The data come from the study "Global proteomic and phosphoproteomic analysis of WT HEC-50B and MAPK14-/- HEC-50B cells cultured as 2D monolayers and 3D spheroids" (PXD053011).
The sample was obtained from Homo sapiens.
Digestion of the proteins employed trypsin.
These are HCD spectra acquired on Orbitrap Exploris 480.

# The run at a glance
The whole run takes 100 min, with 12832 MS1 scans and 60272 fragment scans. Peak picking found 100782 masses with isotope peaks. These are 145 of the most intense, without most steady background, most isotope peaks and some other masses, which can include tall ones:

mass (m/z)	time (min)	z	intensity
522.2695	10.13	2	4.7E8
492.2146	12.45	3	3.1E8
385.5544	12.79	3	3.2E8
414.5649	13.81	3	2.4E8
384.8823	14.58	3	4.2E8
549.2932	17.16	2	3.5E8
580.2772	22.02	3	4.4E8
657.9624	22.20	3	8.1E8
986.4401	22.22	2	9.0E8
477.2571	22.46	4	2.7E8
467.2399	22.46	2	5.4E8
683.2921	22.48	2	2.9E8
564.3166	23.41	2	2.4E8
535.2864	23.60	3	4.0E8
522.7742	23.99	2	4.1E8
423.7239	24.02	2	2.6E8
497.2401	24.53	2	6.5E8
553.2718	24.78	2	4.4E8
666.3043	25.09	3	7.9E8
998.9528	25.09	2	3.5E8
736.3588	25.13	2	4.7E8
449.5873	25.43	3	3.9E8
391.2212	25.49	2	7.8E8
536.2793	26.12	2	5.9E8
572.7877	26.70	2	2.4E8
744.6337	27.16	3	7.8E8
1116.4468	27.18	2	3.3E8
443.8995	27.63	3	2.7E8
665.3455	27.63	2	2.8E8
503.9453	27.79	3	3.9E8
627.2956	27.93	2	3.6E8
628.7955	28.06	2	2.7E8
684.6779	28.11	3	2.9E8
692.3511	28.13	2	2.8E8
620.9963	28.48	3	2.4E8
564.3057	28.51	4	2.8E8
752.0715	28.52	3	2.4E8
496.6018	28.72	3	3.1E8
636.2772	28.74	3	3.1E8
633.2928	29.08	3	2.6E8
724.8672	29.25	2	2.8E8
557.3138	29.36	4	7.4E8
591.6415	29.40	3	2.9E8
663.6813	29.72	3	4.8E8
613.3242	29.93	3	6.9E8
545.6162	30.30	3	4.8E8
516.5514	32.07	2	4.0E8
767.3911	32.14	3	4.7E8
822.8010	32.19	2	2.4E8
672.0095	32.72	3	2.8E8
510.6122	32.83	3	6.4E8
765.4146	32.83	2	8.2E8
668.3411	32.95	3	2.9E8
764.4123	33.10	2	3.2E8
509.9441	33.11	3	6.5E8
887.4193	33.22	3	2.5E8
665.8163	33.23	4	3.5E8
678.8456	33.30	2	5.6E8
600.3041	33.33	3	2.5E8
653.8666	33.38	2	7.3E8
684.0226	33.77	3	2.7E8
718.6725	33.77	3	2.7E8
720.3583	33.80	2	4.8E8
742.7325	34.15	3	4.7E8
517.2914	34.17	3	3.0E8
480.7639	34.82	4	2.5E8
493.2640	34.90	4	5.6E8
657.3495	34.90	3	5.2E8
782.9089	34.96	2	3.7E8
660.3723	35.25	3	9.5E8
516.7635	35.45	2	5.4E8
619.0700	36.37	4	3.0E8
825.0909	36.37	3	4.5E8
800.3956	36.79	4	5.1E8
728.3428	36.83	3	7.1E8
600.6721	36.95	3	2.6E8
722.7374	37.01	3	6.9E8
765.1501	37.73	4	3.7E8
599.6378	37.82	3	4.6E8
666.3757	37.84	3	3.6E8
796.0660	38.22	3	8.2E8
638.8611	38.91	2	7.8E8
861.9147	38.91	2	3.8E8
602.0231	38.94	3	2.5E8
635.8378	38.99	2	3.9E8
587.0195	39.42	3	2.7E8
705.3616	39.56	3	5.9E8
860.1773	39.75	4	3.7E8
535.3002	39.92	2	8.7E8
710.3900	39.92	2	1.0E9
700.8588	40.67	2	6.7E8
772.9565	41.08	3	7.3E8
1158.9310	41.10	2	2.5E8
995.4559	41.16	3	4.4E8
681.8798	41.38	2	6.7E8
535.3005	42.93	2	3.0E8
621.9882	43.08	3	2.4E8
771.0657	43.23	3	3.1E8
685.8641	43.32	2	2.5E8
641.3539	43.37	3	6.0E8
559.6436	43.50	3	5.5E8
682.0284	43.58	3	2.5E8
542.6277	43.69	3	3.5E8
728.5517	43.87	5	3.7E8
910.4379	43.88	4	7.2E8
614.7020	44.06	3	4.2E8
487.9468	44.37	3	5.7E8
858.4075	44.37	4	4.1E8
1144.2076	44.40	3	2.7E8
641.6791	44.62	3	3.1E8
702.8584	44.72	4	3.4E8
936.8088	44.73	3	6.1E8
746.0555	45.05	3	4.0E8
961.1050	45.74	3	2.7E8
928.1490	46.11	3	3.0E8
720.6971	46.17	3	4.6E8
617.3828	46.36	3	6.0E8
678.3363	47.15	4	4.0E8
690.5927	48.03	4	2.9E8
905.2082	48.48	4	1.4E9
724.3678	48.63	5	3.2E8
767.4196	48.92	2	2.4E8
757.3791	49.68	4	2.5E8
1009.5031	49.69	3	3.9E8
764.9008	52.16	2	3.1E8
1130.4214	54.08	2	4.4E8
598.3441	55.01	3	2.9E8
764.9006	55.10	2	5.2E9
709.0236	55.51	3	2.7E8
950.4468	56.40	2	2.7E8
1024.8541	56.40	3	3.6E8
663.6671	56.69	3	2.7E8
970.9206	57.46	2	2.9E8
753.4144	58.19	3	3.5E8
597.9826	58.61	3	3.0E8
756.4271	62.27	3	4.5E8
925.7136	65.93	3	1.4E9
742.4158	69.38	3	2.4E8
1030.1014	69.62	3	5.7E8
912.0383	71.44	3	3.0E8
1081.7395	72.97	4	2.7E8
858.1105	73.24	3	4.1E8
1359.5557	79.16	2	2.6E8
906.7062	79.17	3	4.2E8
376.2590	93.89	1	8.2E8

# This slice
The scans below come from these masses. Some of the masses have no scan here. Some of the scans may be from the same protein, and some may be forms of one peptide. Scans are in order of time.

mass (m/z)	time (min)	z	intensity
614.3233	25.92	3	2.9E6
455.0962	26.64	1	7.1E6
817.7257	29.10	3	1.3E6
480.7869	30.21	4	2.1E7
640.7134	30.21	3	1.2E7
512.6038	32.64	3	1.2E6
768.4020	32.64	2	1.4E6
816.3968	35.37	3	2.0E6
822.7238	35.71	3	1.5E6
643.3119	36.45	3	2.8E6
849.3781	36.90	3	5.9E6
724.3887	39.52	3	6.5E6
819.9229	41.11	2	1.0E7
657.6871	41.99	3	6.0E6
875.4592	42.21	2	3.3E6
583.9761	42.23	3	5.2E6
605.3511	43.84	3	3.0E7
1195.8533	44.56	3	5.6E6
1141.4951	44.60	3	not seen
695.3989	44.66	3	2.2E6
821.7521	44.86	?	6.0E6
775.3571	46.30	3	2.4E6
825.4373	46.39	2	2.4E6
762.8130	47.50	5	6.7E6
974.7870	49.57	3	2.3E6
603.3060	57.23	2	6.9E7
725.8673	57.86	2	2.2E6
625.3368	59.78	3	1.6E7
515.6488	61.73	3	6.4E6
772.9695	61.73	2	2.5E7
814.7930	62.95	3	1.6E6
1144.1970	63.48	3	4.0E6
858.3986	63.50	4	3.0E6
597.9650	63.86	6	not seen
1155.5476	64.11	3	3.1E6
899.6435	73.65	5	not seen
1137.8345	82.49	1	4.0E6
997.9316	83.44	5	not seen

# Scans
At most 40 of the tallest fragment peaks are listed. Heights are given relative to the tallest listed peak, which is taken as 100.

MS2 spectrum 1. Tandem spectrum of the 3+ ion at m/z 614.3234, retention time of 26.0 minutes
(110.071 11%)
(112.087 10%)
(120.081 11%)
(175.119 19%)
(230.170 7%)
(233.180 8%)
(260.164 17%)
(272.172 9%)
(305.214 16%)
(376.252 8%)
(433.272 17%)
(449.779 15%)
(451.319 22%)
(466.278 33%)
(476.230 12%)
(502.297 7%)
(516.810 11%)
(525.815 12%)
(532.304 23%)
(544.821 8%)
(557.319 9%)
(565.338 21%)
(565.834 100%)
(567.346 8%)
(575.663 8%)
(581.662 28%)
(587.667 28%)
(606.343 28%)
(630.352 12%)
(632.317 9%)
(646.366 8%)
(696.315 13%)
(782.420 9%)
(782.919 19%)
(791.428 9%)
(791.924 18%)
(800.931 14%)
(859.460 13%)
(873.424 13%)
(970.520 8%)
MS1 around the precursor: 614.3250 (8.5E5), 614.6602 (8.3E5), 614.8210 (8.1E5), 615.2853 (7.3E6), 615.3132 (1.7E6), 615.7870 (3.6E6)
Hits:
  [TMTpro]-ASS[Phospho]PSEHGPRK[TMTpro] - 80%
  [TMTpro]-AS[Phospho]SPSEHGPRK[TMTpro] - 10%
Source protein: Three-prime repair exonuclease 1 (TREX1, Q9NSU2)
Explained peaks, taking the likeliest candidate: 110.071 immonium H; 112.087 immonium R-NH3; 305.214 whole tag; 376.252 b1; 449.779 y5(2+); 451.319 y1; 532.304 b3-H3PO4; 581.662 prec-H3PO4(3+); 606.343 y8(2+)

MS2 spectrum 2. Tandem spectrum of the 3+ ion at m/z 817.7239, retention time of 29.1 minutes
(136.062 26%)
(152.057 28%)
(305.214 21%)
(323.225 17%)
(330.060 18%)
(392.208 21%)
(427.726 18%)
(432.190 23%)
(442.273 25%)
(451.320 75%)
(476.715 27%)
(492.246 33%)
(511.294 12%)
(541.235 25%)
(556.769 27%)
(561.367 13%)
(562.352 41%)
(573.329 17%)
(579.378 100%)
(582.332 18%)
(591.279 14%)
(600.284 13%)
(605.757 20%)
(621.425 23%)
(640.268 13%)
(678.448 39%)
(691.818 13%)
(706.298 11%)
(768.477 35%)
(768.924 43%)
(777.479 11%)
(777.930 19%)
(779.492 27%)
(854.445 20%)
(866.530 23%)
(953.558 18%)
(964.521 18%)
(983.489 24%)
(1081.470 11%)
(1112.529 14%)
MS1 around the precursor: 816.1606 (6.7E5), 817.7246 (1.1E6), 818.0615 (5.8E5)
Hits:
  [TMTpro]-HSAGS[Phospho]GAEESNSSSTVQK[TMTpro] - 55%
  [TMTpro]-HS[Phospho]AGSGAEESNSSSTVQK[TMTpro] - 45%
Source protein: UPF0688 protein C1orf174 (C1orf174, Q8IYL3)
Explained peaks, taking the likeliest candidate: 305.214 whole tag; 392.208 b6-H3PO4(2+); 427.726 b7-H3PO4(2+); 432.190 b6-H2O(2+); 442.273 b1; 451.320 y1; 476.715 b7(2+); 492.246 b8-H3PO4(2+); 511.294 b2-H2O; 541.235 b8(2+); 556.769 b9-H3PO4(2+); 561.367 y2-H2O; 562.352 y2-NH3; 579.378 y2; 582.332 b3-H2O; 600.284 b10-H3PO4(2+); 605.757 b9(2+); 640.268 b10-H2O(2+); 678.448 y3; 706.298 b11(2+); 779.492 y4; 854.445 b7-H3PO4; 866.530 y5; 953.558 y6; 983.489 b8-H3PO4; 1081.470 b8; 1112.529 b9-H3PO4

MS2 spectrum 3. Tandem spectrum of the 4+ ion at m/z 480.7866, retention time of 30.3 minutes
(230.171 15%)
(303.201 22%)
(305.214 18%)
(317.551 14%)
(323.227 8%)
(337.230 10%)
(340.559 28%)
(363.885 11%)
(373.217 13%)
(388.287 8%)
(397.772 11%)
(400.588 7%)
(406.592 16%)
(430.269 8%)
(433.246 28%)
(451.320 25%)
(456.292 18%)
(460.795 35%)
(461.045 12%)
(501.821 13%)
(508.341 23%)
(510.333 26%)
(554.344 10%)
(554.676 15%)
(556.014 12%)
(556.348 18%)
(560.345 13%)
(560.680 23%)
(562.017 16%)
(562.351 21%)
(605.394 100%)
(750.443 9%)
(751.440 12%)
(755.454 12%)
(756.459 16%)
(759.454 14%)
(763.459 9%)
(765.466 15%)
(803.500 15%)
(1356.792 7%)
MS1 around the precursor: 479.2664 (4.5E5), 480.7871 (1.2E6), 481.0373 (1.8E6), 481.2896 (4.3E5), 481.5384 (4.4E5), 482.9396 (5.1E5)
Hits:
  [TMTpro]-GK[TMTpro]RS[Phospho]PTPGK[TMTpro] - 98%
Source protein: Microtubule-associated protein 1A (MAP1A, P78559)
Explained peaks: 303.201 y3(2+); 305.214 whole tag; 317.551 b3(3+); 373.217 b4(3+); 397.772 b2(2+); 451.320 y1; 456.292 prec-H3PO4(4+); 508.341 y2; 510.333 b4-H3PO4(2+); 605.394 y3; 803.500 y5

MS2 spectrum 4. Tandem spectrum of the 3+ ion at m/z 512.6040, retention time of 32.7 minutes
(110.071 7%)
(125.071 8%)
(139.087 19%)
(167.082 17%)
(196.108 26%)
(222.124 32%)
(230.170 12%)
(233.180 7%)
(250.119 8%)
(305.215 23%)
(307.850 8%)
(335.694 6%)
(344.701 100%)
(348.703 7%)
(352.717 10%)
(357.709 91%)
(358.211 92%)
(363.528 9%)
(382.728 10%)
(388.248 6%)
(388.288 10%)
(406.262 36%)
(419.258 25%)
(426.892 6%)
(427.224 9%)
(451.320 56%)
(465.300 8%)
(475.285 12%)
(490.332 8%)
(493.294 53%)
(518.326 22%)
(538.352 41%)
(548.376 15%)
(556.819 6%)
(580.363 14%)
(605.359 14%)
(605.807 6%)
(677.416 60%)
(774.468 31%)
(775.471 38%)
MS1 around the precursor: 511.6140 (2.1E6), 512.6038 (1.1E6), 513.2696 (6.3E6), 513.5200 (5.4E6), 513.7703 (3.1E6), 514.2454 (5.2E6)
Hits:
  [TMTpro]-NVSES[Phospho]PSK[TMTpro] - 99%
Source protein: Exophilin-5 (EXPH5, Q8NEV8)
Explained peaks: 305.215 whole tag; 352.717 y4-H3PO4(2+); 419.258 b1; 451.320 y1; 490.332 a2; 518.326 b2; 538.352 y2; 605.359 b3

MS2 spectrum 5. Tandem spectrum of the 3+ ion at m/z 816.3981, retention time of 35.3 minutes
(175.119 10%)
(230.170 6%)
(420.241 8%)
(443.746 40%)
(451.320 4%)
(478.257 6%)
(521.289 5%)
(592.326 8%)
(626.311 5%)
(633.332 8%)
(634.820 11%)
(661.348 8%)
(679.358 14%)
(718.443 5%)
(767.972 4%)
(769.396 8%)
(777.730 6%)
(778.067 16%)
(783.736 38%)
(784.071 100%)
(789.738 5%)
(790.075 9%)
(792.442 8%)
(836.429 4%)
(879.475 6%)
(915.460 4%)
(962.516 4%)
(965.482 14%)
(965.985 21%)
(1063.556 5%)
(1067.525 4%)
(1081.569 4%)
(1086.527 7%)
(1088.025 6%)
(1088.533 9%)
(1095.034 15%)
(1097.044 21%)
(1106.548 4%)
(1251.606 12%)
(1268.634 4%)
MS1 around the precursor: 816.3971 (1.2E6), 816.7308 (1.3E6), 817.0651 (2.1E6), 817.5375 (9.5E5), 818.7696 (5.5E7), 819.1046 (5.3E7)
Hits:
  [TMTpro]-DTASLSTTPSES[Phospho]PRAQATSR - 98%
Source protein: Gephyrin (GPHN, Q9NQX3)
Explained peaks: 175.119 y1; 420.241 b1; 443.746 y8(2+); 478.257 y9-H3PO4(2+); 521.289 b2; 592.326 b3; 633.332 y6; 634.820 y12-H3PO4(2+); 661.348 b4-H2O; 679.358 b4; 783.736 prec-H3PO4(3+); 784.071 prec-H3PO4(3+) M+1; 792.442 b5; 879.475 b6; 962.516 b7-H2O; 965.482 y19-H3PO4(2+); 965.985 y19-H3PO4(2+) M+1; 1063.556 b8-H2O; 1081.569 b8; 1268.634 y12-H3PO4

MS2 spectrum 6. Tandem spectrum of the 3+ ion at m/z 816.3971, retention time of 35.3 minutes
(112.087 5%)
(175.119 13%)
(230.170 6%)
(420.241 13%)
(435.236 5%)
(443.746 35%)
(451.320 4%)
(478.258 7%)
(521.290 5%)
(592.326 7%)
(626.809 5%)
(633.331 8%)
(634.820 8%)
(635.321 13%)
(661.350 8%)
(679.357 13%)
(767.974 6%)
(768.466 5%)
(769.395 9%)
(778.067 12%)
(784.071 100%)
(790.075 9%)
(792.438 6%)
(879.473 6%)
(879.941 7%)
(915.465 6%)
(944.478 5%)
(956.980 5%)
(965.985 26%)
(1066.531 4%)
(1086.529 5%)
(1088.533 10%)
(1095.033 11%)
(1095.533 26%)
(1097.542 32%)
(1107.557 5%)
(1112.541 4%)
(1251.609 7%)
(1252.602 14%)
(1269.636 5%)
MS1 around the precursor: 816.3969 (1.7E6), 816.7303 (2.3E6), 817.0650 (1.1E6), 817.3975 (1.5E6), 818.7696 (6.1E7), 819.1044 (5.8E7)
Same precursor as scan 5 and at about the same time. Recurring here: scan 5's b2, b3, b4, b5, b6, y1, y6 and y8(2+).
Hits:
  [TMTpro]-DTASLSTTPSES[Phospho]PRAQATSR - 95%
Source protein: Gephyrin (GPHN, Q9NQX3)
Explained peaks: 112.087 immonium R-NH3; 175.119 y1; 420.241 b1; 435.236 y8-NH3(2+); 443.746 y8(2+); 478.258 y9-H3PO4(2+); 521.290 b2; 592.326 b3; 633.331 y6; 634.820 y12-H3PO4(2+); 661.350 b4-H2O; 679.357 b4; 792.438 b5; 879.473 b6

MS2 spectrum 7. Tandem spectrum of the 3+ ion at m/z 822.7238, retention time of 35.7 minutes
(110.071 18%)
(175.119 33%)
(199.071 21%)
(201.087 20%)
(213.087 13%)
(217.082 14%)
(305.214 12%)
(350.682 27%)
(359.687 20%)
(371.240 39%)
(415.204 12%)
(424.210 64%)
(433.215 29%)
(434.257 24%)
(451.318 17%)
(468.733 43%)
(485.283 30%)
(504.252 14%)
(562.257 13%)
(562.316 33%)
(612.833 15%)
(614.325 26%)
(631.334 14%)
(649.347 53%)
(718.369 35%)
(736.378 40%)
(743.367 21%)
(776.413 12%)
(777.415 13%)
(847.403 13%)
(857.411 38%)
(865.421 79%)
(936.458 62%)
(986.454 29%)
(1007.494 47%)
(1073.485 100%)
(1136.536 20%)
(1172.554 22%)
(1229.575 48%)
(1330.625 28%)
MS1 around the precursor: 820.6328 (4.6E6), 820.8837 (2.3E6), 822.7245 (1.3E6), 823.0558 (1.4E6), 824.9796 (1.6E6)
Hits:
  [TMTpro]-EQSSEAAETGVSENEENPVR - 99%
Source protein: Sister chromatid cohesion protein PDS5 homolog A (PDS5A, Q29RF7)
Explained peaks: 175.119 y1; 199.071 internal SE-H2O; 201.087 internal EA; 217.082 internal SE; 305.214 whole tag; 371.240 y3; 434.257 b1; 485.283 y4; 562.316 b2; 614.325 y5; 631.334 b3-H2O; 649.347 b3; 718.369 b4-H2O; 736.378 b4; 743.367 y6; 847.403 b5-H2O; 857.411 y7; 865.421 b5; 936.458 b6; 986.454 y8; 1007.494 b7; 1073.485 y9; 1136.536 b8; 1172.554 y10; 1229.575 y11; 1330.625 y12

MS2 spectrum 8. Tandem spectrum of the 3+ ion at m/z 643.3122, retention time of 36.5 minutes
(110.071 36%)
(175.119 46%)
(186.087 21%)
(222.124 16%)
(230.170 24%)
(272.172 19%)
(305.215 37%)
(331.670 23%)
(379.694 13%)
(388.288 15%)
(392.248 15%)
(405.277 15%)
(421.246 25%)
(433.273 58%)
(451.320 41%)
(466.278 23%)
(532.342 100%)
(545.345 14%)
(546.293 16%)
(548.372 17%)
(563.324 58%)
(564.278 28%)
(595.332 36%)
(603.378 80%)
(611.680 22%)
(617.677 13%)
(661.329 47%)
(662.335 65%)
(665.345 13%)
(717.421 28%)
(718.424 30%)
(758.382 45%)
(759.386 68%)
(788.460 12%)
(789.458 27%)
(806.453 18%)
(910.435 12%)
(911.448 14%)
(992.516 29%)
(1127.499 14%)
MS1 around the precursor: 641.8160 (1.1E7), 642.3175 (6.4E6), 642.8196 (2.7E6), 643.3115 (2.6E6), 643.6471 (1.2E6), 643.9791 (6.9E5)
Hits:
  [TMTpro]-GAVANANST[Phospho]PPPYER - 65%
  [TMTpro]-GAVANANS[Phospho]TPPPYER - 35%
Source protein: RNA-binding protein 14 (RBM14, Q96PK6)
Explained peaks, taking the likeliest candidate: 175.119 y1; 305.215 whole tag; 379.694 y6(2+); 405.277 a2; 433.273 b2; 532.342 b3; 564.278 y4; 603.378 b4; 661.329 y5; 717.421 b5; 758.382 y6; 788.460 b6

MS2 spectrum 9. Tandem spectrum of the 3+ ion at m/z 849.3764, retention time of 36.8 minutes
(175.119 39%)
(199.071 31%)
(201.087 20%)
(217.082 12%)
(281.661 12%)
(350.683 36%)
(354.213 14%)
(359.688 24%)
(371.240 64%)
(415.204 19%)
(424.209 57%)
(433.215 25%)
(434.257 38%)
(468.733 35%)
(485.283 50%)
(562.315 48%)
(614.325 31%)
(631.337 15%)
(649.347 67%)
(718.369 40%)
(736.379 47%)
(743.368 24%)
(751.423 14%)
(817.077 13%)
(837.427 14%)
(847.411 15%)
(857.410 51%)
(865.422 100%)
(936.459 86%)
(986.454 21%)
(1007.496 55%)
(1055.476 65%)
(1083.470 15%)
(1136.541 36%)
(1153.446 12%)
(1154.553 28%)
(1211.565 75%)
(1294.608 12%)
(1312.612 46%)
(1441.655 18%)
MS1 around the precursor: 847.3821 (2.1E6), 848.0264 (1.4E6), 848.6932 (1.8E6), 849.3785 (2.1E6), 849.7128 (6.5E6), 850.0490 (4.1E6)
Compared with scan 7, the neutral mass is about 79.96 Da heavier. Recurring here: that scan's b8, y1, y3, y4, y5, y6, y7 and y8. Shifted by that mass: that scan's y9 to 1153.446.
Hits:
  [TMTpro]-EQSSEAAETGVS[Phospho]ENEENPVR - 99%
Source protein: Sister chromatid cohesion protein PDS5 homolog A (PDS5A, Q29RF7)
Explained peaks: 175.119 y1; 199.071 internal SE-H2O; 201.087 internal EA; 217.082 internal SE; 354.213 y3-NH3; 371.240 y3; 434.257 b1; 485.283 y4; 562.315 b2; 614.325 y5; 631.337 b3-H2O; 649.347 b3; 718.369 b4-H2O; 736.379 b4; 743.368 y6; 837.427 a5; 847.411 b5-H2O; 857.410 y7; 865.422 b5; 936.459 b6; 986.454 y8; 1007.496 b7; 1055.476 y9-H3PO4; 1136.541 b8; 1153.446 y9; 1154.553 y10-H3PO4; 1211.565 y11-H3PO4; 1294.608 b10; 1312.612 y12-H3PO4; 1441.655 y13-H3PO4

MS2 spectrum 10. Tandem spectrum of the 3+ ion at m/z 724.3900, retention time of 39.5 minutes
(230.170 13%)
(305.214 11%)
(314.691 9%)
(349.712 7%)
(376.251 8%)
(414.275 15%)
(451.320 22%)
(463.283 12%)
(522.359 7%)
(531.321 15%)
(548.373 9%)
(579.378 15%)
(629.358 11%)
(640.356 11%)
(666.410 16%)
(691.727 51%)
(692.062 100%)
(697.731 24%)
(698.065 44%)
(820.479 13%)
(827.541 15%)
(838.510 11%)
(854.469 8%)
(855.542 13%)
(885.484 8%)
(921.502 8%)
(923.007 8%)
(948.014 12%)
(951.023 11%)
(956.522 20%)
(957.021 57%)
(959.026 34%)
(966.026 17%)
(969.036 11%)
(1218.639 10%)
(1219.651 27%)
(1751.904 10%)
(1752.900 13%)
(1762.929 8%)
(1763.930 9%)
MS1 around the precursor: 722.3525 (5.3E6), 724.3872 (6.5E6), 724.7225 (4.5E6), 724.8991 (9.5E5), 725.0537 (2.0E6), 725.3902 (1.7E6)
Hits:
  [TMTpro]-SRPPLPGSGGS[Phospho]QSGAK[TMTpro] - 55%
  [TMTpro]-SRPPLPGS[Phospho]GGSQSGAK[TMTpro] - 30%
Source protein: Protein phosphatase methylesterase 1 (PPME1, Q9Y570)
Explained peaks, taking the likeliest candidate: 305.214 whole tag; 314.691 b3-NH3(2+); 451.320 y1; 522.359 y2; 531.321 b2-NH3; 579.378 y3; 640.356 b11-H3PO4(2+); 666.410 y4; 691.727 prec-H3PO4(3+); 692.062 prec-H3PO4(3+) M+1; 827.541 a5; 838.510 b5-NH3; 855.542 b5; 1218.639 y11-H3PO4

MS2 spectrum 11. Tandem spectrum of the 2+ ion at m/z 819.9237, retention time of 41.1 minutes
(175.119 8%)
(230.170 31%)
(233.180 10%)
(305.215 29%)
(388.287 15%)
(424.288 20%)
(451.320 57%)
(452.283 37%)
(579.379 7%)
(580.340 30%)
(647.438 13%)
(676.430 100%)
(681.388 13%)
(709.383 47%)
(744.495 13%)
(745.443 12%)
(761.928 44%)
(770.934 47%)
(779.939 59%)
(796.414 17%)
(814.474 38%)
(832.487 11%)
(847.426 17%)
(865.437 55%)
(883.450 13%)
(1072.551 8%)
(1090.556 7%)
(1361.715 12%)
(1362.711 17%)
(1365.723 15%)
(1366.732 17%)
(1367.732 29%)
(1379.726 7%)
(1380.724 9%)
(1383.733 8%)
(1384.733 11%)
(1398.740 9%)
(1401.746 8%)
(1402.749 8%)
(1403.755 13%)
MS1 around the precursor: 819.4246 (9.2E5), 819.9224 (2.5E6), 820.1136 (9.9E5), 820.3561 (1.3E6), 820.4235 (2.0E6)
Hits:
  [TMTpro]-FQESS[Phospho]PQK[TMTpro] - 99%
Source protein: Microtubule-associated protein 1A (MAP1A, P78559)
Explained peaks: 305.215 whole tag; 424.288 a1; 451.320 y1; 452.283 b1; 579.379 y2; 580.340 b2; 676.430 y3; 681.388 a3; 709.383 b3; 770.934 prec-H3PO4(2+); 796.414 b4; 832.487 y5-H3PO4; 865.437 b5-H3PO4; 1090.556 b7-H3PO4

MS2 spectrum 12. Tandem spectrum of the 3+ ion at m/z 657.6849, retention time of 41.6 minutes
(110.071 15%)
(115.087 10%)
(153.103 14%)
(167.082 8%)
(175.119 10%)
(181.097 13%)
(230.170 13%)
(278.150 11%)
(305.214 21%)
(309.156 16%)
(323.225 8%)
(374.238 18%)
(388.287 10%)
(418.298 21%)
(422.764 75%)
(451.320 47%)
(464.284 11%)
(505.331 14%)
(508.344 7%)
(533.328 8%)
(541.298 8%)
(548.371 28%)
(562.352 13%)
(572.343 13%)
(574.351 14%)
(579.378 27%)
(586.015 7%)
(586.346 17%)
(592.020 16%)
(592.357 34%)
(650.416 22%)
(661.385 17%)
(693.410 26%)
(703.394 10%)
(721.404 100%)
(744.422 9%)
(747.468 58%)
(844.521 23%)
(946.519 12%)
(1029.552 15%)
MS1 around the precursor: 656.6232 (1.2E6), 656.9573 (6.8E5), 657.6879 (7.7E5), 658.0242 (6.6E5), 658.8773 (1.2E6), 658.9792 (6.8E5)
Hits:
  [TMTpro]-LSSEPQT[Phospho]PPAQK[TMTpro] - 99%
Source protein: Microtubule-associated protein 1A (MAP1A, P78559)
Explained peaks: 305.214 whole tag; 374.238 y4(2+); 418.298 b1; 422.764 y5(2+); 451.320 y1; 464.284 y6-H3PO4(2+); 505.331 b2; 562.352 y2-NH3; 574.351 b3-H2O; 579.378 y2; 592.357 b3; 650.416 y3; 693.410 a4; 703.394 b4-H2O; 721.404 b4; 747.468 y4; 844.521 y5; 946.519 b6; 1029.552 b7-H3PO4

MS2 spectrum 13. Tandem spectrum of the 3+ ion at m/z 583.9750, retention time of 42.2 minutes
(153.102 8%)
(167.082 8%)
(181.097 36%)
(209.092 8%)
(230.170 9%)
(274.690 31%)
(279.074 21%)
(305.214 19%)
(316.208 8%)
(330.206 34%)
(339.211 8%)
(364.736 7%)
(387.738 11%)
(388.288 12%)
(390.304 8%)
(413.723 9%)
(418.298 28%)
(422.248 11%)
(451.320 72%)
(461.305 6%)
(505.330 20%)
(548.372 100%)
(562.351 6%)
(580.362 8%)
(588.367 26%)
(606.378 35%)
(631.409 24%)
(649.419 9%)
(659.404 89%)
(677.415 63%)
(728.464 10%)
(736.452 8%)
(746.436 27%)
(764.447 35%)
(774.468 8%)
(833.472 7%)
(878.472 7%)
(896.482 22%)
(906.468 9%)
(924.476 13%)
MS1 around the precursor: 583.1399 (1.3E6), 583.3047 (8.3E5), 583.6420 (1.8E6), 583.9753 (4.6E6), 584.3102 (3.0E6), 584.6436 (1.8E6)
Hits:
  [TMTpro]-LSTASC[Carbamidomethyl]PT[Phospho]PK[TMTpro] - 99%
Source protein: Gephyrin (GPHN, Q9NQX3)
Explained peaks: 274.690 y2(2+); 279.074 internal PT[Phospho]; 305.214 whole tag; 316.208 y3-H3PO4(2+); 364.736 y4-H3PO4(2+); 390.304 a1; 413.723 y4(2+); 418.298 b1; 451.320 y1; 505.330 b2; 548.372 y2; 588.367 b3-H2O; 606.378 b3; 631.409 y3-H3PO4; 649.419 a4; 659.404 b4-H2O; 677.415 b4; 728.464 y4-H3PO4; 736.452 a5; 746.436 b5-H2O; 764.447 b5; 896.482 a6; 906.468 b6-H2O; 924.476 b6

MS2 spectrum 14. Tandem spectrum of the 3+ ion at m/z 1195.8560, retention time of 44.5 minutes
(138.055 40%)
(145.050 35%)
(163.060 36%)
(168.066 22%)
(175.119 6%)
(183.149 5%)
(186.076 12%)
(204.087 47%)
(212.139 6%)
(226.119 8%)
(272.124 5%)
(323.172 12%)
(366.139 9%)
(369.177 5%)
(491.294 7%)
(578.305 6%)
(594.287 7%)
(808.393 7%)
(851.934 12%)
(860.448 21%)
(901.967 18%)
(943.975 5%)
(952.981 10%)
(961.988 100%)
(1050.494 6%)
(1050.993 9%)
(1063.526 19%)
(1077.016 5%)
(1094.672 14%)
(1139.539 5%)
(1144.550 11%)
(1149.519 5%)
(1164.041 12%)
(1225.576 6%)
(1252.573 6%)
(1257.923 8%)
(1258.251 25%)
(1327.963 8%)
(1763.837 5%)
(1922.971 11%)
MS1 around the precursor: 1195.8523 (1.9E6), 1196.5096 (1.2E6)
Hits:
  [TMTpro]-WGHNITEFQQR plus an N-glycan near 1865 Da; its composition is open, taking the precursor as the M+1 isotope peak - 90%
Source protein: ERO1-like protein alpha (ERO1A, Q96HE7)
Explained peaks: 138.055 HexNAc fragment oxonium; 168.066 HexNAc-2H2O oxonium; 175.119 y1; 186.076 HexNAc-H2O oxonium; 204.087 HexNAc oxonium; 366.139 HexHexNAc oxonium; 491.294 b1; 578.305 y4; 808.393 y6; 860.448 Y0(2+); 961.988 Y1(2+); 1063.526 Y2(2+); 1144.550 Y3(2+); 1225.576 Y4(2+); 1922.971 Y1

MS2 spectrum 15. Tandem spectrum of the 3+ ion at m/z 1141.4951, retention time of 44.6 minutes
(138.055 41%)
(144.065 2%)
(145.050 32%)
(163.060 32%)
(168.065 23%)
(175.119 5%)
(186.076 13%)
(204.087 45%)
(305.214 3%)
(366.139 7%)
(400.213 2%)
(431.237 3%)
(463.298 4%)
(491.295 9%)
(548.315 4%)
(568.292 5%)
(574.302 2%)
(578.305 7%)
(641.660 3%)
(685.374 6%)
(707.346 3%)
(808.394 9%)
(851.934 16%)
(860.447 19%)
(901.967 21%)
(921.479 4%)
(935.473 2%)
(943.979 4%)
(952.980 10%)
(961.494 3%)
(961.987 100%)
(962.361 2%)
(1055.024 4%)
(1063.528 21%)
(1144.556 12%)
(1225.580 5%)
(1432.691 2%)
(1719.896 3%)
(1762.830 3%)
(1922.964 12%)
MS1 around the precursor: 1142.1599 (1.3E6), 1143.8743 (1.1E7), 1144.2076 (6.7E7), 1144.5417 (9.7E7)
Hits:
  [TMTpro]-WGHN[Glycan:HexNAc2Hex8]ITEFQQR - 90%
Source protein: ERO1-like protein alpha (ERO1A, Q96HE7)
Explained peaks: 138.055 HexNAc fragment oxonium; 144.065 HexNAc fragment oxonium; 168.065 HexNAc-2H2O oxonium; 175.119 y1; 186.076 HexNAc-H2O oxonium; 204.087 HexNAc oxonium; 305.214 whole tag; 366.139 HexHexNAc oxonium; 400.213 b4(2+); 431.237 y3; 463.298 a1; 491.295 b1; 548.315 b2; 578.305 y4; 641.660 Y1(3+); 685.374 b3; 707.346 y5; 808.394 y6; 860.447 Y0(2+); 921.479 y7; 961.987 Y1(2+); 1063.528 Y2(2+); 1144.556 Y3(2+); 1225.580 Y4(2+); 1719.896 Y0; 1922.964 Y1

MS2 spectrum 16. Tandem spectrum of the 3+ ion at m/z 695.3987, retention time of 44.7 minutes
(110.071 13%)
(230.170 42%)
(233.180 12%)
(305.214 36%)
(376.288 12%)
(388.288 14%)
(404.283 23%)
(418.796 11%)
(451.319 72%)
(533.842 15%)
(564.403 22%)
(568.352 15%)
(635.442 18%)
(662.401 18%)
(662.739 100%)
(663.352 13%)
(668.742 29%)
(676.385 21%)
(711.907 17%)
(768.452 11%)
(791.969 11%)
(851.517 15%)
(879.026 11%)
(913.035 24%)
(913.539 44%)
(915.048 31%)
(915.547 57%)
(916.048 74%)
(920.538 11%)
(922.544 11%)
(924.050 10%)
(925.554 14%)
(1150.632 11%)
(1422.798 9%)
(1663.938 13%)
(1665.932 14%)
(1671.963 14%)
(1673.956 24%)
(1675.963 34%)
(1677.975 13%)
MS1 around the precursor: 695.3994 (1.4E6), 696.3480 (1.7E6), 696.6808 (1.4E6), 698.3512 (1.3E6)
Hits:
  [TMTpro]-VK[TMTpro]TES[Phospho]SEALK[TMTpro] - 98%
Source protein: Microtubule-associated protein 1A (MAP1A, P78559)
Explained peaks: 305.214 whole tag; 376.288 a1; 404.283 b1; 418.796 b2(2+); 451.319 y1; 533.842 b4(2+); 564.403 y2; 568.352 b5-H3PO4(2+); 635.442 y3; 662.739 prec-H3PO4(3+); 676.385 b7-H3PO4(2+); 711.907 b8-H3PO4(2+); 768.452 b9-H3PO4(2+); 791.969 y9-H3PO4(2+); 851.517 y5; 920.538 y6-H3PO4; 1150.632 y8-H3PO4; 1422.798 b8-H3PO4

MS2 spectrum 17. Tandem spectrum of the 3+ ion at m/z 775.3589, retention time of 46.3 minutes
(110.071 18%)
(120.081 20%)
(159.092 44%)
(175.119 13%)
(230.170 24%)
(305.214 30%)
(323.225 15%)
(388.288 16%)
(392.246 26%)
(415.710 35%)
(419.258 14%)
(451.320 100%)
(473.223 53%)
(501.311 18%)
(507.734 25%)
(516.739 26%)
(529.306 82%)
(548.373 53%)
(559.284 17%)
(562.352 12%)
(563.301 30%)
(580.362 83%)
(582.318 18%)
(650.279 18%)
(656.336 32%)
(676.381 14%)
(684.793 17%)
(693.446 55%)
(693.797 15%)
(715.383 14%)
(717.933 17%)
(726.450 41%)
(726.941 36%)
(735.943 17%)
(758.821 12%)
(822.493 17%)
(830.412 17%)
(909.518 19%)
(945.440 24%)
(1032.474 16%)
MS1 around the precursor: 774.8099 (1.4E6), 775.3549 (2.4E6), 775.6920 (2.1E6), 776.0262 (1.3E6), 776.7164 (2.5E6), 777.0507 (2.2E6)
Hits:
  [TMTpro]-SHWDDSTS[Phospho]DSELEK[TMTpro] - 60%
  [TMTpro]-SHWDDST[Phospho]SDSELEK[TMTpro] - 25%
  [TMTpro]-SHWDDS[Phospho]TSDSELEK[TMTpro] - 5%
Source protein: Microtubule-associated protein 1A (MAP1A, P78559)
Explained peaks, taking the likeliest candidate: 110.071 immonium H; 159.092 immonium W; 305.214 whole tag; 392.246 b1; 415.710 b4(2+); 451.320 y1; 473.223 b5(2+); 501.311 a2; 507.734 b6-H2O(2+); 516.739 b6(2+); 529.306 b2; 562.352 y2-H2O; 580.362 y2; 693.446 y3; 715.383 b3; 822.493 y4; 830.412 b4; 909.518 y5; 945.440 b5; 1032.474 b6

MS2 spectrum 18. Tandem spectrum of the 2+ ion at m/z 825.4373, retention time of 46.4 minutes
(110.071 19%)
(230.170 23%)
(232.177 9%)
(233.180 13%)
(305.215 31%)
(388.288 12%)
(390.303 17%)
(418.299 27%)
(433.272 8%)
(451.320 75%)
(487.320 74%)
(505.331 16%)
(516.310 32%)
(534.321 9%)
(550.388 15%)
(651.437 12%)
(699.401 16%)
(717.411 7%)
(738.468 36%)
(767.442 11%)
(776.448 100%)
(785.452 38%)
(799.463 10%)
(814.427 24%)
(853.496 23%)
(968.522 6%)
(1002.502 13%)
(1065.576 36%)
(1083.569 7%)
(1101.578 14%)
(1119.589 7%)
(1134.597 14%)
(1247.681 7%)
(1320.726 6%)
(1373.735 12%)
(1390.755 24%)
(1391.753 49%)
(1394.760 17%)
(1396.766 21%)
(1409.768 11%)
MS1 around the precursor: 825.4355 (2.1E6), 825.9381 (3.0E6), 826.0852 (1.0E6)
Hits:
  [TMTpro]-LS[Phospho]PDDSTVK[TMTpro] - 99%
Source protein: Microtubule-associated protein 1A (MAP1A, P78559)
Explained peaks: 305.215 whole tag; 390.303 a1; 418.299 b1; 451.320 y1; 487.320 b2-H3PO4; 550.388 y2; 651.437 y3; 699.401 b4-H3PO4; 738.468 y4; 776.448 prec-H3PO4(2+); 814.427 b5-H3PO4; 853.496 y5; 968.522 y6; 1002.502 b7-H3PO4; 1065.576 y7; 1101.578 b8-H3PO4; 1134.597 y8-H3PO4

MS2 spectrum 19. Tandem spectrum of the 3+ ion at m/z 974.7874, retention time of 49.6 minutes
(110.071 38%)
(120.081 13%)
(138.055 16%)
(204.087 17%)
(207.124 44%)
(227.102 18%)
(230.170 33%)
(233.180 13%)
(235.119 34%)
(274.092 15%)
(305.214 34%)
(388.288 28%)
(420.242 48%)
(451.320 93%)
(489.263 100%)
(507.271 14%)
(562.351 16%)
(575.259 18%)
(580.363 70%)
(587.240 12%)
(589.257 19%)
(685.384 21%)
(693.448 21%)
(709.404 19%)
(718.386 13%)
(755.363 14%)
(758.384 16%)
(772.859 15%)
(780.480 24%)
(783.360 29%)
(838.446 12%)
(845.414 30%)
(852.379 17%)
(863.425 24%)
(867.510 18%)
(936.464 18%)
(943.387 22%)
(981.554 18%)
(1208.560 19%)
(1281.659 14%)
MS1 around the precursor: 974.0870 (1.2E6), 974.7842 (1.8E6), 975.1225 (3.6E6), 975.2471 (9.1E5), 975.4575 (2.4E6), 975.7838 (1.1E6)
Hits:
  [TMTpro]-DS[Phospho]PVC[Carbamidomethyl]PHFTTN[Deamidated]GNENSSIEK[TMTpro] - 85%
Source protein: Lipopolysaccharide-responsive and beige-like anchor protein (LRBA, P50851)
Explained peaks: 110.071 immonium H; 120.081 immonium F; 207.124 internal PH-CO; 235.119 internal PH; 305.214 whole tag; 420.242 b1; 451.320 y1; 489.263 b2-H3PO4; 562.351 y2-H2O; 580.363 y2; 587.240 b2; 589.257 b7(2+); 685.384 b4-H3PO4; 693.448 y3; 755.363 a4; 780.480 y4; 783.360 b4; 845.414 b5-H3PO4; 867.510 y5; 943.387 b5; 981.554 y6; 1281.659 y9

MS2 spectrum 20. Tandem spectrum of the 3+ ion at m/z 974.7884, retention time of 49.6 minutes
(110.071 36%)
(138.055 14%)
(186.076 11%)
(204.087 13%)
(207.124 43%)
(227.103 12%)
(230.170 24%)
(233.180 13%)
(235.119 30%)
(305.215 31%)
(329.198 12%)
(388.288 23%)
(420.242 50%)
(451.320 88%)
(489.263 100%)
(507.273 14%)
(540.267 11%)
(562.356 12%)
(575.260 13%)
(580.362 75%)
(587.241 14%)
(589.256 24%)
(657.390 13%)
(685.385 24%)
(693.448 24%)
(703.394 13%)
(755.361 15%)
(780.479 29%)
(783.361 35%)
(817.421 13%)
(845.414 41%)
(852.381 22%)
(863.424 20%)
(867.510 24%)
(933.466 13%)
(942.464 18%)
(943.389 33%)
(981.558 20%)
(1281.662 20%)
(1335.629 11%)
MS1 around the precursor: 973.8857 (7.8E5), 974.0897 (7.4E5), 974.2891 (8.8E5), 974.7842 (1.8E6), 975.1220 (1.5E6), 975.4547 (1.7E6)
Same precursor as scan 19 and at about the same time. Shared peaks include scan 19's b7(2+), y1, y2, y3, y4, y5, y6 and y9.
Hits:
  [TMTpro]-DS[Phospho]PVC[Carbamidomethyl]PHFTTN[Deamidated]GNENSSIEK[TMTpro] - 85%
Source protein: Lipopolysaccharide-responsive and beige-like anchor protein (LRBA, P50851)
Explained peaks: 110.071 immonium H; 207.124 internal PH-CO; 235.119 internal PH; 305.215 whole tag; 420.242 b1; 451.320 y1; 489.263 b2-H3PO4; 540.267 b7-H3PO4(2+); 562.356 y2-H2O; 580.362 y2; 587.241 b2; 589.256 b7(2+); 685.385 b4-H3PO4; 693.448 y3; 755.361 a4; 780.479 y4; 783.361 b4; 845.414 b5-H3PO4; 867.510 y5; 942.464 b6-H3PO4; 943.389 b5; 981.558 y6; 1281.662 y9

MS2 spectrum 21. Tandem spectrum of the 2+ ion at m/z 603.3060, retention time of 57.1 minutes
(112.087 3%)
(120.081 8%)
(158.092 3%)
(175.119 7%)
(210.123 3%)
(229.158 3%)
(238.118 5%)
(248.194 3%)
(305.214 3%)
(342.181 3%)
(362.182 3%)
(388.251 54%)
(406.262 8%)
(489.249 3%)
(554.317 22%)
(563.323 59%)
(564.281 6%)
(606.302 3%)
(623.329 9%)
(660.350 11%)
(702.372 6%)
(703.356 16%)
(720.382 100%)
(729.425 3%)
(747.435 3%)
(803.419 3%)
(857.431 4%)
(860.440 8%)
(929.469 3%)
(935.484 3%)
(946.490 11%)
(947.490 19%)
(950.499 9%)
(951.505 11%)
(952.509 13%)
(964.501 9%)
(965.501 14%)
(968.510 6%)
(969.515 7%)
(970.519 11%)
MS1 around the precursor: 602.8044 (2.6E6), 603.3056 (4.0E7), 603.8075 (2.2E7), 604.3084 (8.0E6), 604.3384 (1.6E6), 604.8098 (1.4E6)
Hits:
  [TMTpro]-T[Phospho]PPFFGR - 99%
Source protein: RNA-binding protein 14 (RBM14, Q96PK6)
Explained peaks: 112.087 immonium R-NH3; 120.081 immonium F; 158.092 y1-NH3; 175.119 y1; 305.214 whole tag; 342.181 internal PPF; 362.182 y3-NH3; 489.249 internal PPFF; 554.317 prec-H3PO4(2+); 606.302 y5-NH3; 623.329 y5; 703.356 y6-NH3; 720.382 y6; 729.425 b4-H3PO4

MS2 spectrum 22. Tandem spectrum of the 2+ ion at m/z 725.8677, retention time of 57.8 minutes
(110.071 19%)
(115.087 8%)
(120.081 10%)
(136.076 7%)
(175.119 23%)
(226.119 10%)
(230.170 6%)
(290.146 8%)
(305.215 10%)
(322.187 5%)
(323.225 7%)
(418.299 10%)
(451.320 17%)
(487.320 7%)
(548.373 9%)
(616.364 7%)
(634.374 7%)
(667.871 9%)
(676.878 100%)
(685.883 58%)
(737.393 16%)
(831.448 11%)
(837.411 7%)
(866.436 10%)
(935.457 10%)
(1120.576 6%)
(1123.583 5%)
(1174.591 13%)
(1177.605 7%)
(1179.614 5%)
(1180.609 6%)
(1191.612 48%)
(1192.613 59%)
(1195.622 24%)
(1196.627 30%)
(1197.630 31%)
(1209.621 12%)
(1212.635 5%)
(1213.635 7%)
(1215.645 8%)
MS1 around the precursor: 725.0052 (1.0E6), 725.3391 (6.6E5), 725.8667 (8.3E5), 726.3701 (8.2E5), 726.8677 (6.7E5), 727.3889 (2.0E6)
Hits:
  [TMTpro]-LS[Phospho]ESQLSFR - 99%
Source protein: RNA-binding protein 14 (RBM14, Q96PK6)
Explained peaks: 120.081 immonium F; 175.119 y1; 305.215 whole tag; 322.187 y2; 418.299 b1; 487.320 b2-H3PO4; 616.364 b3-H3PO4; 676.878 prec-H3PO4(2+); 737.393 y6; 831.448 b5-H3PO4; 866.436 y7; 935.457 y8-H3PO4

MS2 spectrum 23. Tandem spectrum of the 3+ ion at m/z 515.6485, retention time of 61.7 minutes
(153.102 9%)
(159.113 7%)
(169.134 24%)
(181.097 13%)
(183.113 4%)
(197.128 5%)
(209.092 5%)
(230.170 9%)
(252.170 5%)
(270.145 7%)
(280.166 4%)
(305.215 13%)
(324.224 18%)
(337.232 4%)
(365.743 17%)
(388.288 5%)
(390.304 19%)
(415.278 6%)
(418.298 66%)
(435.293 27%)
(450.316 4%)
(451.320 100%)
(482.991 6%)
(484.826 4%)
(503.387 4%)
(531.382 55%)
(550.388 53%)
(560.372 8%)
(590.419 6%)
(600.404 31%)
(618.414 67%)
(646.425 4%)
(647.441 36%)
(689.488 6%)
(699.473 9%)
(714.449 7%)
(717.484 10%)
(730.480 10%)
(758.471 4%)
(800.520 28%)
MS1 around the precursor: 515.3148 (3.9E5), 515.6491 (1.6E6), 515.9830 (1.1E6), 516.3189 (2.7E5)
Hits:
  [TMTpro]-IISVT[Phospho]PVK[TMTpro] - 99%
Source protein: Sister chromatid cohesion protein PDS5 homolog A (PDS5A, Q29RF7)
Explained peaks: 169.134 internal PV-CO; 197.128 internal PV; 305.215 whole tag; 324.224 y3(2+); 365.743 y4-H3PO4(2+); 390.304 a1; 415.278 y5-H3PO4(2+); 418.298 b1; 451.320 y1; 482.991 prec-H3PO4(3+); 503.387 a2; 531.382 b2; 550.388 y2; 590.419 a3; 600.404 b3-H2O; 618.414 b3; 647.441 y3; 689.488 a4; 699.473 b4-H2O; 717.484 b4; 730.480 y4-H3PO4; 800.520 b5-H3PO4

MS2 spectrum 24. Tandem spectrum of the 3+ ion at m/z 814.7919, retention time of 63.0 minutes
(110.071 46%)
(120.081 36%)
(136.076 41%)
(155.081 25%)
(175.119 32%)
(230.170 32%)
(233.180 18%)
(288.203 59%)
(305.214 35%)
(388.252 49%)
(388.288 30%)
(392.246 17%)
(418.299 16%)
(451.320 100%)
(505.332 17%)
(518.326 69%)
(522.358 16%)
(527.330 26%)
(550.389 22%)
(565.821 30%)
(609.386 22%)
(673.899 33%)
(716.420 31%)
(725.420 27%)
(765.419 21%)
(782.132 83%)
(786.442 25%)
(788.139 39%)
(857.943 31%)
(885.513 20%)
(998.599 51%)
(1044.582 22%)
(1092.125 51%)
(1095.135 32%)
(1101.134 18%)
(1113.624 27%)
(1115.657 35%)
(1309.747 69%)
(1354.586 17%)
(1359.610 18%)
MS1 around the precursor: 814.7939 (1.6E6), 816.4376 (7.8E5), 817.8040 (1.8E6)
Hits:
  [TMTpro]-SAAK[TMTpro]S[Phospho]PVDIVTGGISPVR - 90%
Source protein: Lipopolysaccharide-responsive and beige-like anchor protein (LRBA, P50851)
Explained peaks: 175.119 y1; 305.214 whole tag; 392.246 b1; 518.326 b5-H3PO4(2+); 673.899 b8-H3PO4(2+); 782.132 prec-H3PO4(3+); 786.442 y8; 885.513 y9; 998.599 y10; 1113.624 y11; 1309.747 y13

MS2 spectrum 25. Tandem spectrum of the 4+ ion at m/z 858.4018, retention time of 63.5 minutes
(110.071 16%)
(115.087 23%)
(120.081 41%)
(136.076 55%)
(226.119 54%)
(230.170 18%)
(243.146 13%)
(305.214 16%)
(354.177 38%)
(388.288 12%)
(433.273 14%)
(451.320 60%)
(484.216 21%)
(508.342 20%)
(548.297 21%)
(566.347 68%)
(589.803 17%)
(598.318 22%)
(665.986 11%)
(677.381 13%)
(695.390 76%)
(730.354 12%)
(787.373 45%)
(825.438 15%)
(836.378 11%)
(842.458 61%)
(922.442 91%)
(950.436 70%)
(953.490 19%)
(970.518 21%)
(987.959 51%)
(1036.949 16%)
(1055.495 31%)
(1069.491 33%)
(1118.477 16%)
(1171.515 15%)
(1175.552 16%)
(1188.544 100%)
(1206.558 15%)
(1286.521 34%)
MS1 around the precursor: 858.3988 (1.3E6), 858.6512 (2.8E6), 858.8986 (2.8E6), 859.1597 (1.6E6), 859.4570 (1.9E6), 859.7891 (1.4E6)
Hits:
  [TMTpro]-QDNES[Phospho]NVDPRDDVFGYPQQFEDK[TMTpro] - 99%
Source protein: Ubiquitin carboxyl-terminal hydrolase 9X (USP9X, Q93008)
Explained peaks: 120.081 immonium F; 136.076 immonium Y; 226.119 internal PQ; 305.214 whole tag; 354.177 internal PQQ; 433.273 b1; 451.320 y1; 484.216 internal DPRD; 548.297 b2; 566.347 y2; 589.803 y7-NH3(2+); 598.318 y7(2+); 677.381 y3-H2O; 695.390 y3; 730.354 internal PRDDVF; 825.438 y4-NH3; 836.378 b12-H3PO4(2+); 842.458 y4; 953.490 y5-NH3; 970.518 y5; 987.959 b15-H3PO4(2+); 1036.949 b15(2+); 1069.491 b16-H3PO4(2+); 1118.477 b16(2+); 1188.544 b8-H3PO4; 1286.521 b8

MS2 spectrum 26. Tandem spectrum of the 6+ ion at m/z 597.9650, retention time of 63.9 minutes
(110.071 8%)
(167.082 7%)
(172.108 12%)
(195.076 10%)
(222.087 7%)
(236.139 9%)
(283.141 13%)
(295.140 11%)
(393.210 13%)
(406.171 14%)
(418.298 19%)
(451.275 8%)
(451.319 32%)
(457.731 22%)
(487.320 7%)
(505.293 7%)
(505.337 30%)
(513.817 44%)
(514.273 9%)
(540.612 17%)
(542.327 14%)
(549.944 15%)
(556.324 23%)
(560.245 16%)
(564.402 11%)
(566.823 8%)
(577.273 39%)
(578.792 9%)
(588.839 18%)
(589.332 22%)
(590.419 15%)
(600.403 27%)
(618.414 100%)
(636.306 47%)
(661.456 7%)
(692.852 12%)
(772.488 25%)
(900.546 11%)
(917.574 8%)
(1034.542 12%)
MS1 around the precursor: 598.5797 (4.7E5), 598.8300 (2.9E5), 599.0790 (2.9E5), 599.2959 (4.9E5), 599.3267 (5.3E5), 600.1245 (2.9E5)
Hits:
  [TMTpro]-EVHDELEDLPS[Phospho]PPPPLSPPPTTS[Phospho]PHK[TMTpro] isolated at M+1 - 15%
  [TMTpro]-EVHDELEDLPSPPPPLS[Phospho]PPPTTS[Phospho]PHK[TMTpro] isolated at M+1 - 10%
  [TMTpro]-EVHDELEDLPS[Phospho]PPPPLS[Phospho]PPPTTSPHK[TMTpro] isolated at M+1 - 10%
Source protein: Gephyrin (GPHN, Q9NQX3), if the peptide is right
Explained peaks, taking the likeliest candidate: 110.071 immonium H; 393.210 b4(2+); 451.319 y1; 457.731 b5(2+); 505.337 a2; 514.273 b6(2+); 578.792 b7(2+); 589.332 internal PPPPLS; 636.306 b8(2+); 692.852 b9(2+)

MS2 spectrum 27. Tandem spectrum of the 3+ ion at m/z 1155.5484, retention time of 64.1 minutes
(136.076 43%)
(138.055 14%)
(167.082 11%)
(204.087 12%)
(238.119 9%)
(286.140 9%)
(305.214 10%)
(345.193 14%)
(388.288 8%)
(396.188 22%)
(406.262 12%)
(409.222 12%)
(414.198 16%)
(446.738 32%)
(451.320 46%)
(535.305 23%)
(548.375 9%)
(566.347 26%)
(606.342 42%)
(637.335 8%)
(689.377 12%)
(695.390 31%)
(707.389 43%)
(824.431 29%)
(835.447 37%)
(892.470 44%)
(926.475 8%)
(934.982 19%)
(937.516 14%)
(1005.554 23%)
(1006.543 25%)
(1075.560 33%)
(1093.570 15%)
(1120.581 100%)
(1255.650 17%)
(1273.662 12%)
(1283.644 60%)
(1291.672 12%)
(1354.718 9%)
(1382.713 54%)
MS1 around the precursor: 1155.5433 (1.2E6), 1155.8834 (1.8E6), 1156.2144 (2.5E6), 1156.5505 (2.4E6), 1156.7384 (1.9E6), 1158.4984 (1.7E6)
Hits:
  [TMTpro]-TEATQGLDYVPSAGTIS[Phospho]PTSS[Phospho]LEEDK[TMTpro] - 70%
  [TMTpro]-TEATQGLDYVPS[Phospho]AGTISPTSS[Phospho]LEEDK[TMTpro] - 10%
  [TMTpro]-TEATQGLDYVPSAGT[Phospho]ISPTSS[Phospho]LEEDK[TMTpro] - 10%
  [TMTpro]-TEATQGLDYVPSAGTIS[Phospho]PTS[Phospho]SLEEDK[TMTpro] - 5%
Source protein: Microtubule-associated protein 1A (MAP1A, P78559)
Explained peaks, taking the likeliest candidate: 136.076 immonium Y; 286.140 internal GLD; 305.214 whole tag; 406.262 b1; 414.198 internal QGLD; 451.320 y1; 535.305 b2; 566.347 y2; 606.342 b3; 689.377 b4-H2O; 695.390 y3; 707.389 b4; 824.431 y4; 835.447 b5; 892.470 b6; 937.516 y5; 1005.554 b7; 1006.543 y6-H3PO4; 1093.570 y7-H3PO4; 1120.581 b8; 1255.650 a9; 1283.644 b9; 1291.672 y9-H3PO4; 1354.718 a10; 1382.713 b10

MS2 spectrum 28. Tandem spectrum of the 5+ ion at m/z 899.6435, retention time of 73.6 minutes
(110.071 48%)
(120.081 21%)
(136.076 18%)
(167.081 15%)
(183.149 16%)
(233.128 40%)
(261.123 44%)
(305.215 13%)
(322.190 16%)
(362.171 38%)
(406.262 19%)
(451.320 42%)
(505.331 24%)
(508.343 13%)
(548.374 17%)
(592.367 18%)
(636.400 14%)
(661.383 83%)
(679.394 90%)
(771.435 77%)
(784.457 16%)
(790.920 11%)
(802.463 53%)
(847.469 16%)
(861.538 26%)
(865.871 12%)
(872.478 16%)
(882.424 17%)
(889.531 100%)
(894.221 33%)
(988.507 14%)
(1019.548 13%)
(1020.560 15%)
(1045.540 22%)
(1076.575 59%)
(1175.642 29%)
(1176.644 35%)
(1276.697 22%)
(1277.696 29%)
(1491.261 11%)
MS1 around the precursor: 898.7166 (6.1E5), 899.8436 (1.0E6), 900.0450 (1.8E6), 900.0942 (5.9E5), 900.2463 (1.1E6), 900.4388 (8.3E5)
Hits:
  [TMTpro]-TVSSPIPYT[Phospho]PS[Phospho]PSSSRPISPGLSYASHTVGFTPPTSLTR - 20%
  [TMTpro]-TVSSPIPYTPS[Phospho]PSSSRPIS[Phospho]PGLSYASHTVGFTPPTSLTR - 20%
  [TMTpro]-TVSSPIPYTPS[Phospho]PSSSRPISPGLSYAS[Phospho]HTVGFTPPTSLTR - 10%
  [TMTpro]-TVSSPIPYTPS[Phospho]PSSSRPISPGLS[Phospho]YASHTVGFTPPTSLTR - 5%
Source protein: Coiled-coil domain-containing protein 6 (CCDC6, Q16204), if the peptide is right
Explained peaks, taking the likeliest candidate: 110.071 immonium H; 120.081 immonium F; 136.076 immonium Y; 233.128 internal PY-CO; 261.123 internal PY; 305.215 whole tag; 406.262 b1; 505.331 b2; 592.367 b3; 661.383 b4-H2O; 679.394 b4; 771.435 y7; 861.538 a6; 872.478 y8; 889.531 b6; 1019.548 y9; 1020.560 y9 M+1; 1076.575 y10; 1175.642 y11; 1176.644 y11 M+1; 1276.697 y12; 1277.696 y12 M+1

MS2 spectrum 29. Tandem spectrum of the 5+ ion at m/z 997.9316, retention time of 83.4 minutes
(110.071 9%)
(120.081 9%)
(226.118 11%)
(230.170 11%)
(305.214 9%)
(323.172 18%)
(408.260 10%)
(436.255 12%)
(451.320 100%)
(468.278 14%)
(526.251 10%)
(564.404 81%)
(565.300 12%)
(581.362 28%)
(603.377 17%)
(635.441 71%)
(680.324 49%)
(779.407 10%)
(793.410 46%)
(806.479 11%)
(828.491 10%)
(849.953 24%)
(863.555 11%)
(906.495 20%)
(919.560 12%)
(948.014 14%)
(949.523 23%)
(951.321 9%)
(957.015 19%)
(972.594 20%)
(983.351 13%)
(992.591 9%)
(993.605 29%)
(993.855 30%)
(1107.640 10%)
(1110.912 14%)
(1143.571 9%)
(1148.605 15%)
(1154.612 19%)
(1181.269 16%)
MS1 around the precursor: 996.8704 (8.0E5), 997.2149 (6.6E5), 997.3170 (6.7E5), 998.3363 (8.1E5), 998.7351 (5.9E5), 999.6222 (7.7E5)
Hits:
  [TMTpro]-YLPGAITSPDEHILTPDSSFSK[TMTpro]S[Phospho]PESLPGPALEDIAIK[TMTpro] - 35%
  [TMTpro]-YLPGAITSPDEHILT[Phospho]PDSSFSK[TMTpro]SPESLPGPALEDIAIK[TMTpro] - 15%
  [TMTpro]-YLPGAITSPDEHILTPDSSFSK[TMTpro]SPES[Phospho]LPGPALEDIAIK[TMTpro] - 10%
  [TMTpro]-YLPGAITSPDEHILTPDS[Phospho]SFSK[TMTpro]SPESLPGPALEDIAIK[TMTpro] - 10%
Source protein: Microtubule-associated protein 1A (MAP1A, P78559), if the peptide is right
Explained peaks, taking the likeliest candidate: 110.071 immonium H; 120.081 immonium F; 226.118 internal PGA; 305.214 whole tag; 323.172 internal PGPA; 436.255 internal PGPAL; 451.320 y1; 468.278 b1; 526.251 internal PALED; 564.404 y2; 565.300 internal PGPALE; 581.362 b2; 635.441 y3; 793.410 b12(2+); 806.479 b5; 849.953 b13(2+); 863.555 y5; 906.495 b14(2+); 919.560 b6; 948.014 b15-H2O(2+); 957.015 b15(2+); 992.591 y6; 1107.640 b8

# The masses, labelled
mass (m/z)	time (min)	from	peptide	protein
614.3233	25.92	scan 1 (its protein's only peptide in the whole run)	[TMTpro]-ASS[Phospho]PSEHGPRK[TMTpro] (site uncertain)	TREX1 (rests on one peptide)
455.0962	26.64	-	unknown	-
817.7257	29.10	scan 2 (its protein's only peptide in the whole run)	[TMTpro]-HSAGS[Phospho]GAEESNSSSTVQK[TMTpro] (site uncertain)	C1orf174 (rests on one peptide)
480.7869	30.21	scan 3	[TMTpro]-GK[TMTpro]RS[Phospho]PTPGK[TMTpro]	MAP1A
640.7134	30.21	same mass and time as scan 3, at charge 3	[TMTpro]-GK[TMTpro]RS[Phospho]PTPGK[TMTpro]	MAP1A
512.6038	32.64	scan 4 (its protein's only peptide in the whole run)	[TMTpro]-NVSES[Phospho]PSK[TMTpro]	EXPH5 (rests on one peptide)
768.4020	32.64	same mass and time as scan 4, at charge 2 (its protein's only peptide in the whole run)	[TMTpro]-NVSES[Phospho]PSK[TMTpro]	EXPH5 (rests on one peptide)
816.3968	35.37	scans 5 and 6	[TMTpro]-DTASLSTTPSES[Phospho]PRAQATSR	GPHN
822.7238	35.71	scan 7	[TMTpro]-EQSSEAAETGVSENEENPVR	PDS5A
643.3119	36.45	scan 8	[TMTpro]-GAVANANST[Phospho]PPPYER (site uncertain)	RBM14
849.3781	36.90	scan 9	[TMTpro]-EQSSEAAETGVS[Phospho]ENEENPVR	PDS5A
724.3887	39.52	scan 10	[TMTpro]-SRPPLPGSGGS[Phospho]QSGAK[TMTpro] (site uncertain)	PPME1
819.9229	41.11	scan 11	[TMTpro]-FQESS[Phospho]PQK[TMTpro]	MAP1A
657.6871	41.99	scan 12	[TMTpro]-LSSEPQT[Phospho]PPAQK[TMTpro]	MAP1A
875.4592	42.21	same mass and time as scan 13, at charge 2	[TMTpro]-LSTASC[Carbamidomethyl]PT[Phospho]PK[TMTpro]	GPHN
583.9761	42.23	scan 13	[TMTpro]-LSTASC[Carbamidomethyl]PT[Phospho]PK[TMTpro]	GPHN
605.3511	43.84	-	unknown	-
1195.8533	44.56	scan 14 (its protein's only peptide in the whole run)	[TMTpro]-WGHNITEFQQR carrying about 1865 Da of N-glycan of unsettled composition, taking the precursor as the M+1 isotope peak	ERO1A (rests on one peptide)
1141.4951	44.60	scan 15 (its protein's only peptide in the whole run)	[TMTpro]-WGHN[Glycan:HexNAc2Hex8]ITEFQQR	ERO1A (rests on one peptide)
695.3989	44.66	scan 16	[TMTpro]-VK[TMTpro]TES[Phospho]SEALK[TMTpro]	MAP1A
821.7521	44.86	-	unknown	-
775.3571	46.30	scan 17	[TMTpro]-SHWDDSTS[Phospho]DSELEK[TMTpro] (site uncertain)	MAP1A
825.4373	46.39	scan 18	[TMTpro]-LS[Phospho]PDDSTVK[TMTpro]	MAP1A
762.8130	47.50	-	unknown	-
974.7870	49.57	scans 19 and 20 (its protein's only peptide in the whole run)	[TMTpro]-DS[Phospho]PVC[Carbamidomethyl]PHFTTN[Deamidated]GNENSSIEK[TMTpro]	LRBA (rests on one peptide)
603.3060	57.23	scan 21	[TMTpro]-T[Phospho]PPFFGR	RBM14
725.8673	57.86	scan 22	[TMTpro]-LS[Phospho]ESQLSFR	RBM14
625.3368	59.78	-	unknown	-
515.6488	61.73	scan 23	[TMTpro]-IISVT[Phospho]PVK[TMTpro]	PDS5A
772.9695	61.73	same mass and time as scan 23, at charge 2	[TMTpro]-IISVT[Phospho]PVK[TMTpro]	PDS5A
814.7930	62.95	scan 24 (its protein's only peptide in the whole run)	[TMTpro]-SAAK[TMTpro]S[Phospho]PVDIVTGGISPVR	LRBA (rests on one peptide)
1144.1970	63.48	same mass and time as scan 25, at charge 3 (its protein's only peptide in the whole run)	[TMTpro]-QDNES[Phospho]NVDPRDDVFGYPQQFEDK[TMTpro]	USP9X (rests on one peptide)
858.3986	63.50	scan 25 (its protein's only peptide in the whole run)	[TMTpro]-QDNES[Phospho]NVDPRDDVFGYPQQFEDK[TMTpro]	USP9X (rests on one peptide)
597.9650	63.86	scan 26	[TMTpro]-EVHDELEDLPS[Phospho]PPPPLSPPPTTS[Phospho]PHK[TMTpro] isolated at M+1 (only a guess)	GPHN, if the peptide is right
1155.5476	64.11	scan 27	[TMTpro]-TEATQGLDYVPSAGTIS[Phospho]PTSS[Phospho]LEEDK[TMTpro] (site uncertain)	MAP1A
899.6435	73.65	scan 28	[TMTpro]-TVSSPIPYT[Phospho]PS[Phospho]PSSSRPISPGLSYASHTVGFTPPTSLTR (only a guess)	CCDC6, if the peptide is right
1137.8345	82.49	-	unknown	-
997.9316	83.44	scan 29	[TMTpro]-YLPGAITSPDEHILTPDSSFSK[TMTpro]S[Phospho]PESLPGPALEDIAIK[TMTpro] (only a guess)	MAP1A, if the peptide is right

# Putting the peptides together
- Scans 3, 11, 12, 16, 17, 18 and 27: 7 peptides of Microtubule-associated protein 1A (MAP1A, P78559). These scans cover residues 380-389, 498-509, 880-905, 985-993, 1758-1765, 2099-2112 and 2626-2634 of its 2803 residues. Scan 29 may belong here too.
- Scans 5, 6 and 13: 2 peptides of Gephyrin (GPHN, Q9NQX3). These scans cover residues 259-288 of its 736 residues. Scan 26 may belong here too.
- Scans 7, 9 and 23: 2 peptides of Sister chromatid cohesion protein PDS5 homolog A (PDS5A, Q29RF7). These scans cover residues 1184-1211 of its 1337 residues.
- Scans 8, 21 and 22: 3 peptides of RNA-binding protein 14 (RBM14, Q96PK6). These scans cover residues 206-212, 564-578 and 617-625 of its 669 residues.
- Scans 19, 20 and 24: 2 peptides of Lipopolysaccharide-responsive and beige-like anchor protein (LRBA, P50851). These scans cover residues 978-997 and 1484-1501 of its 2863 residues.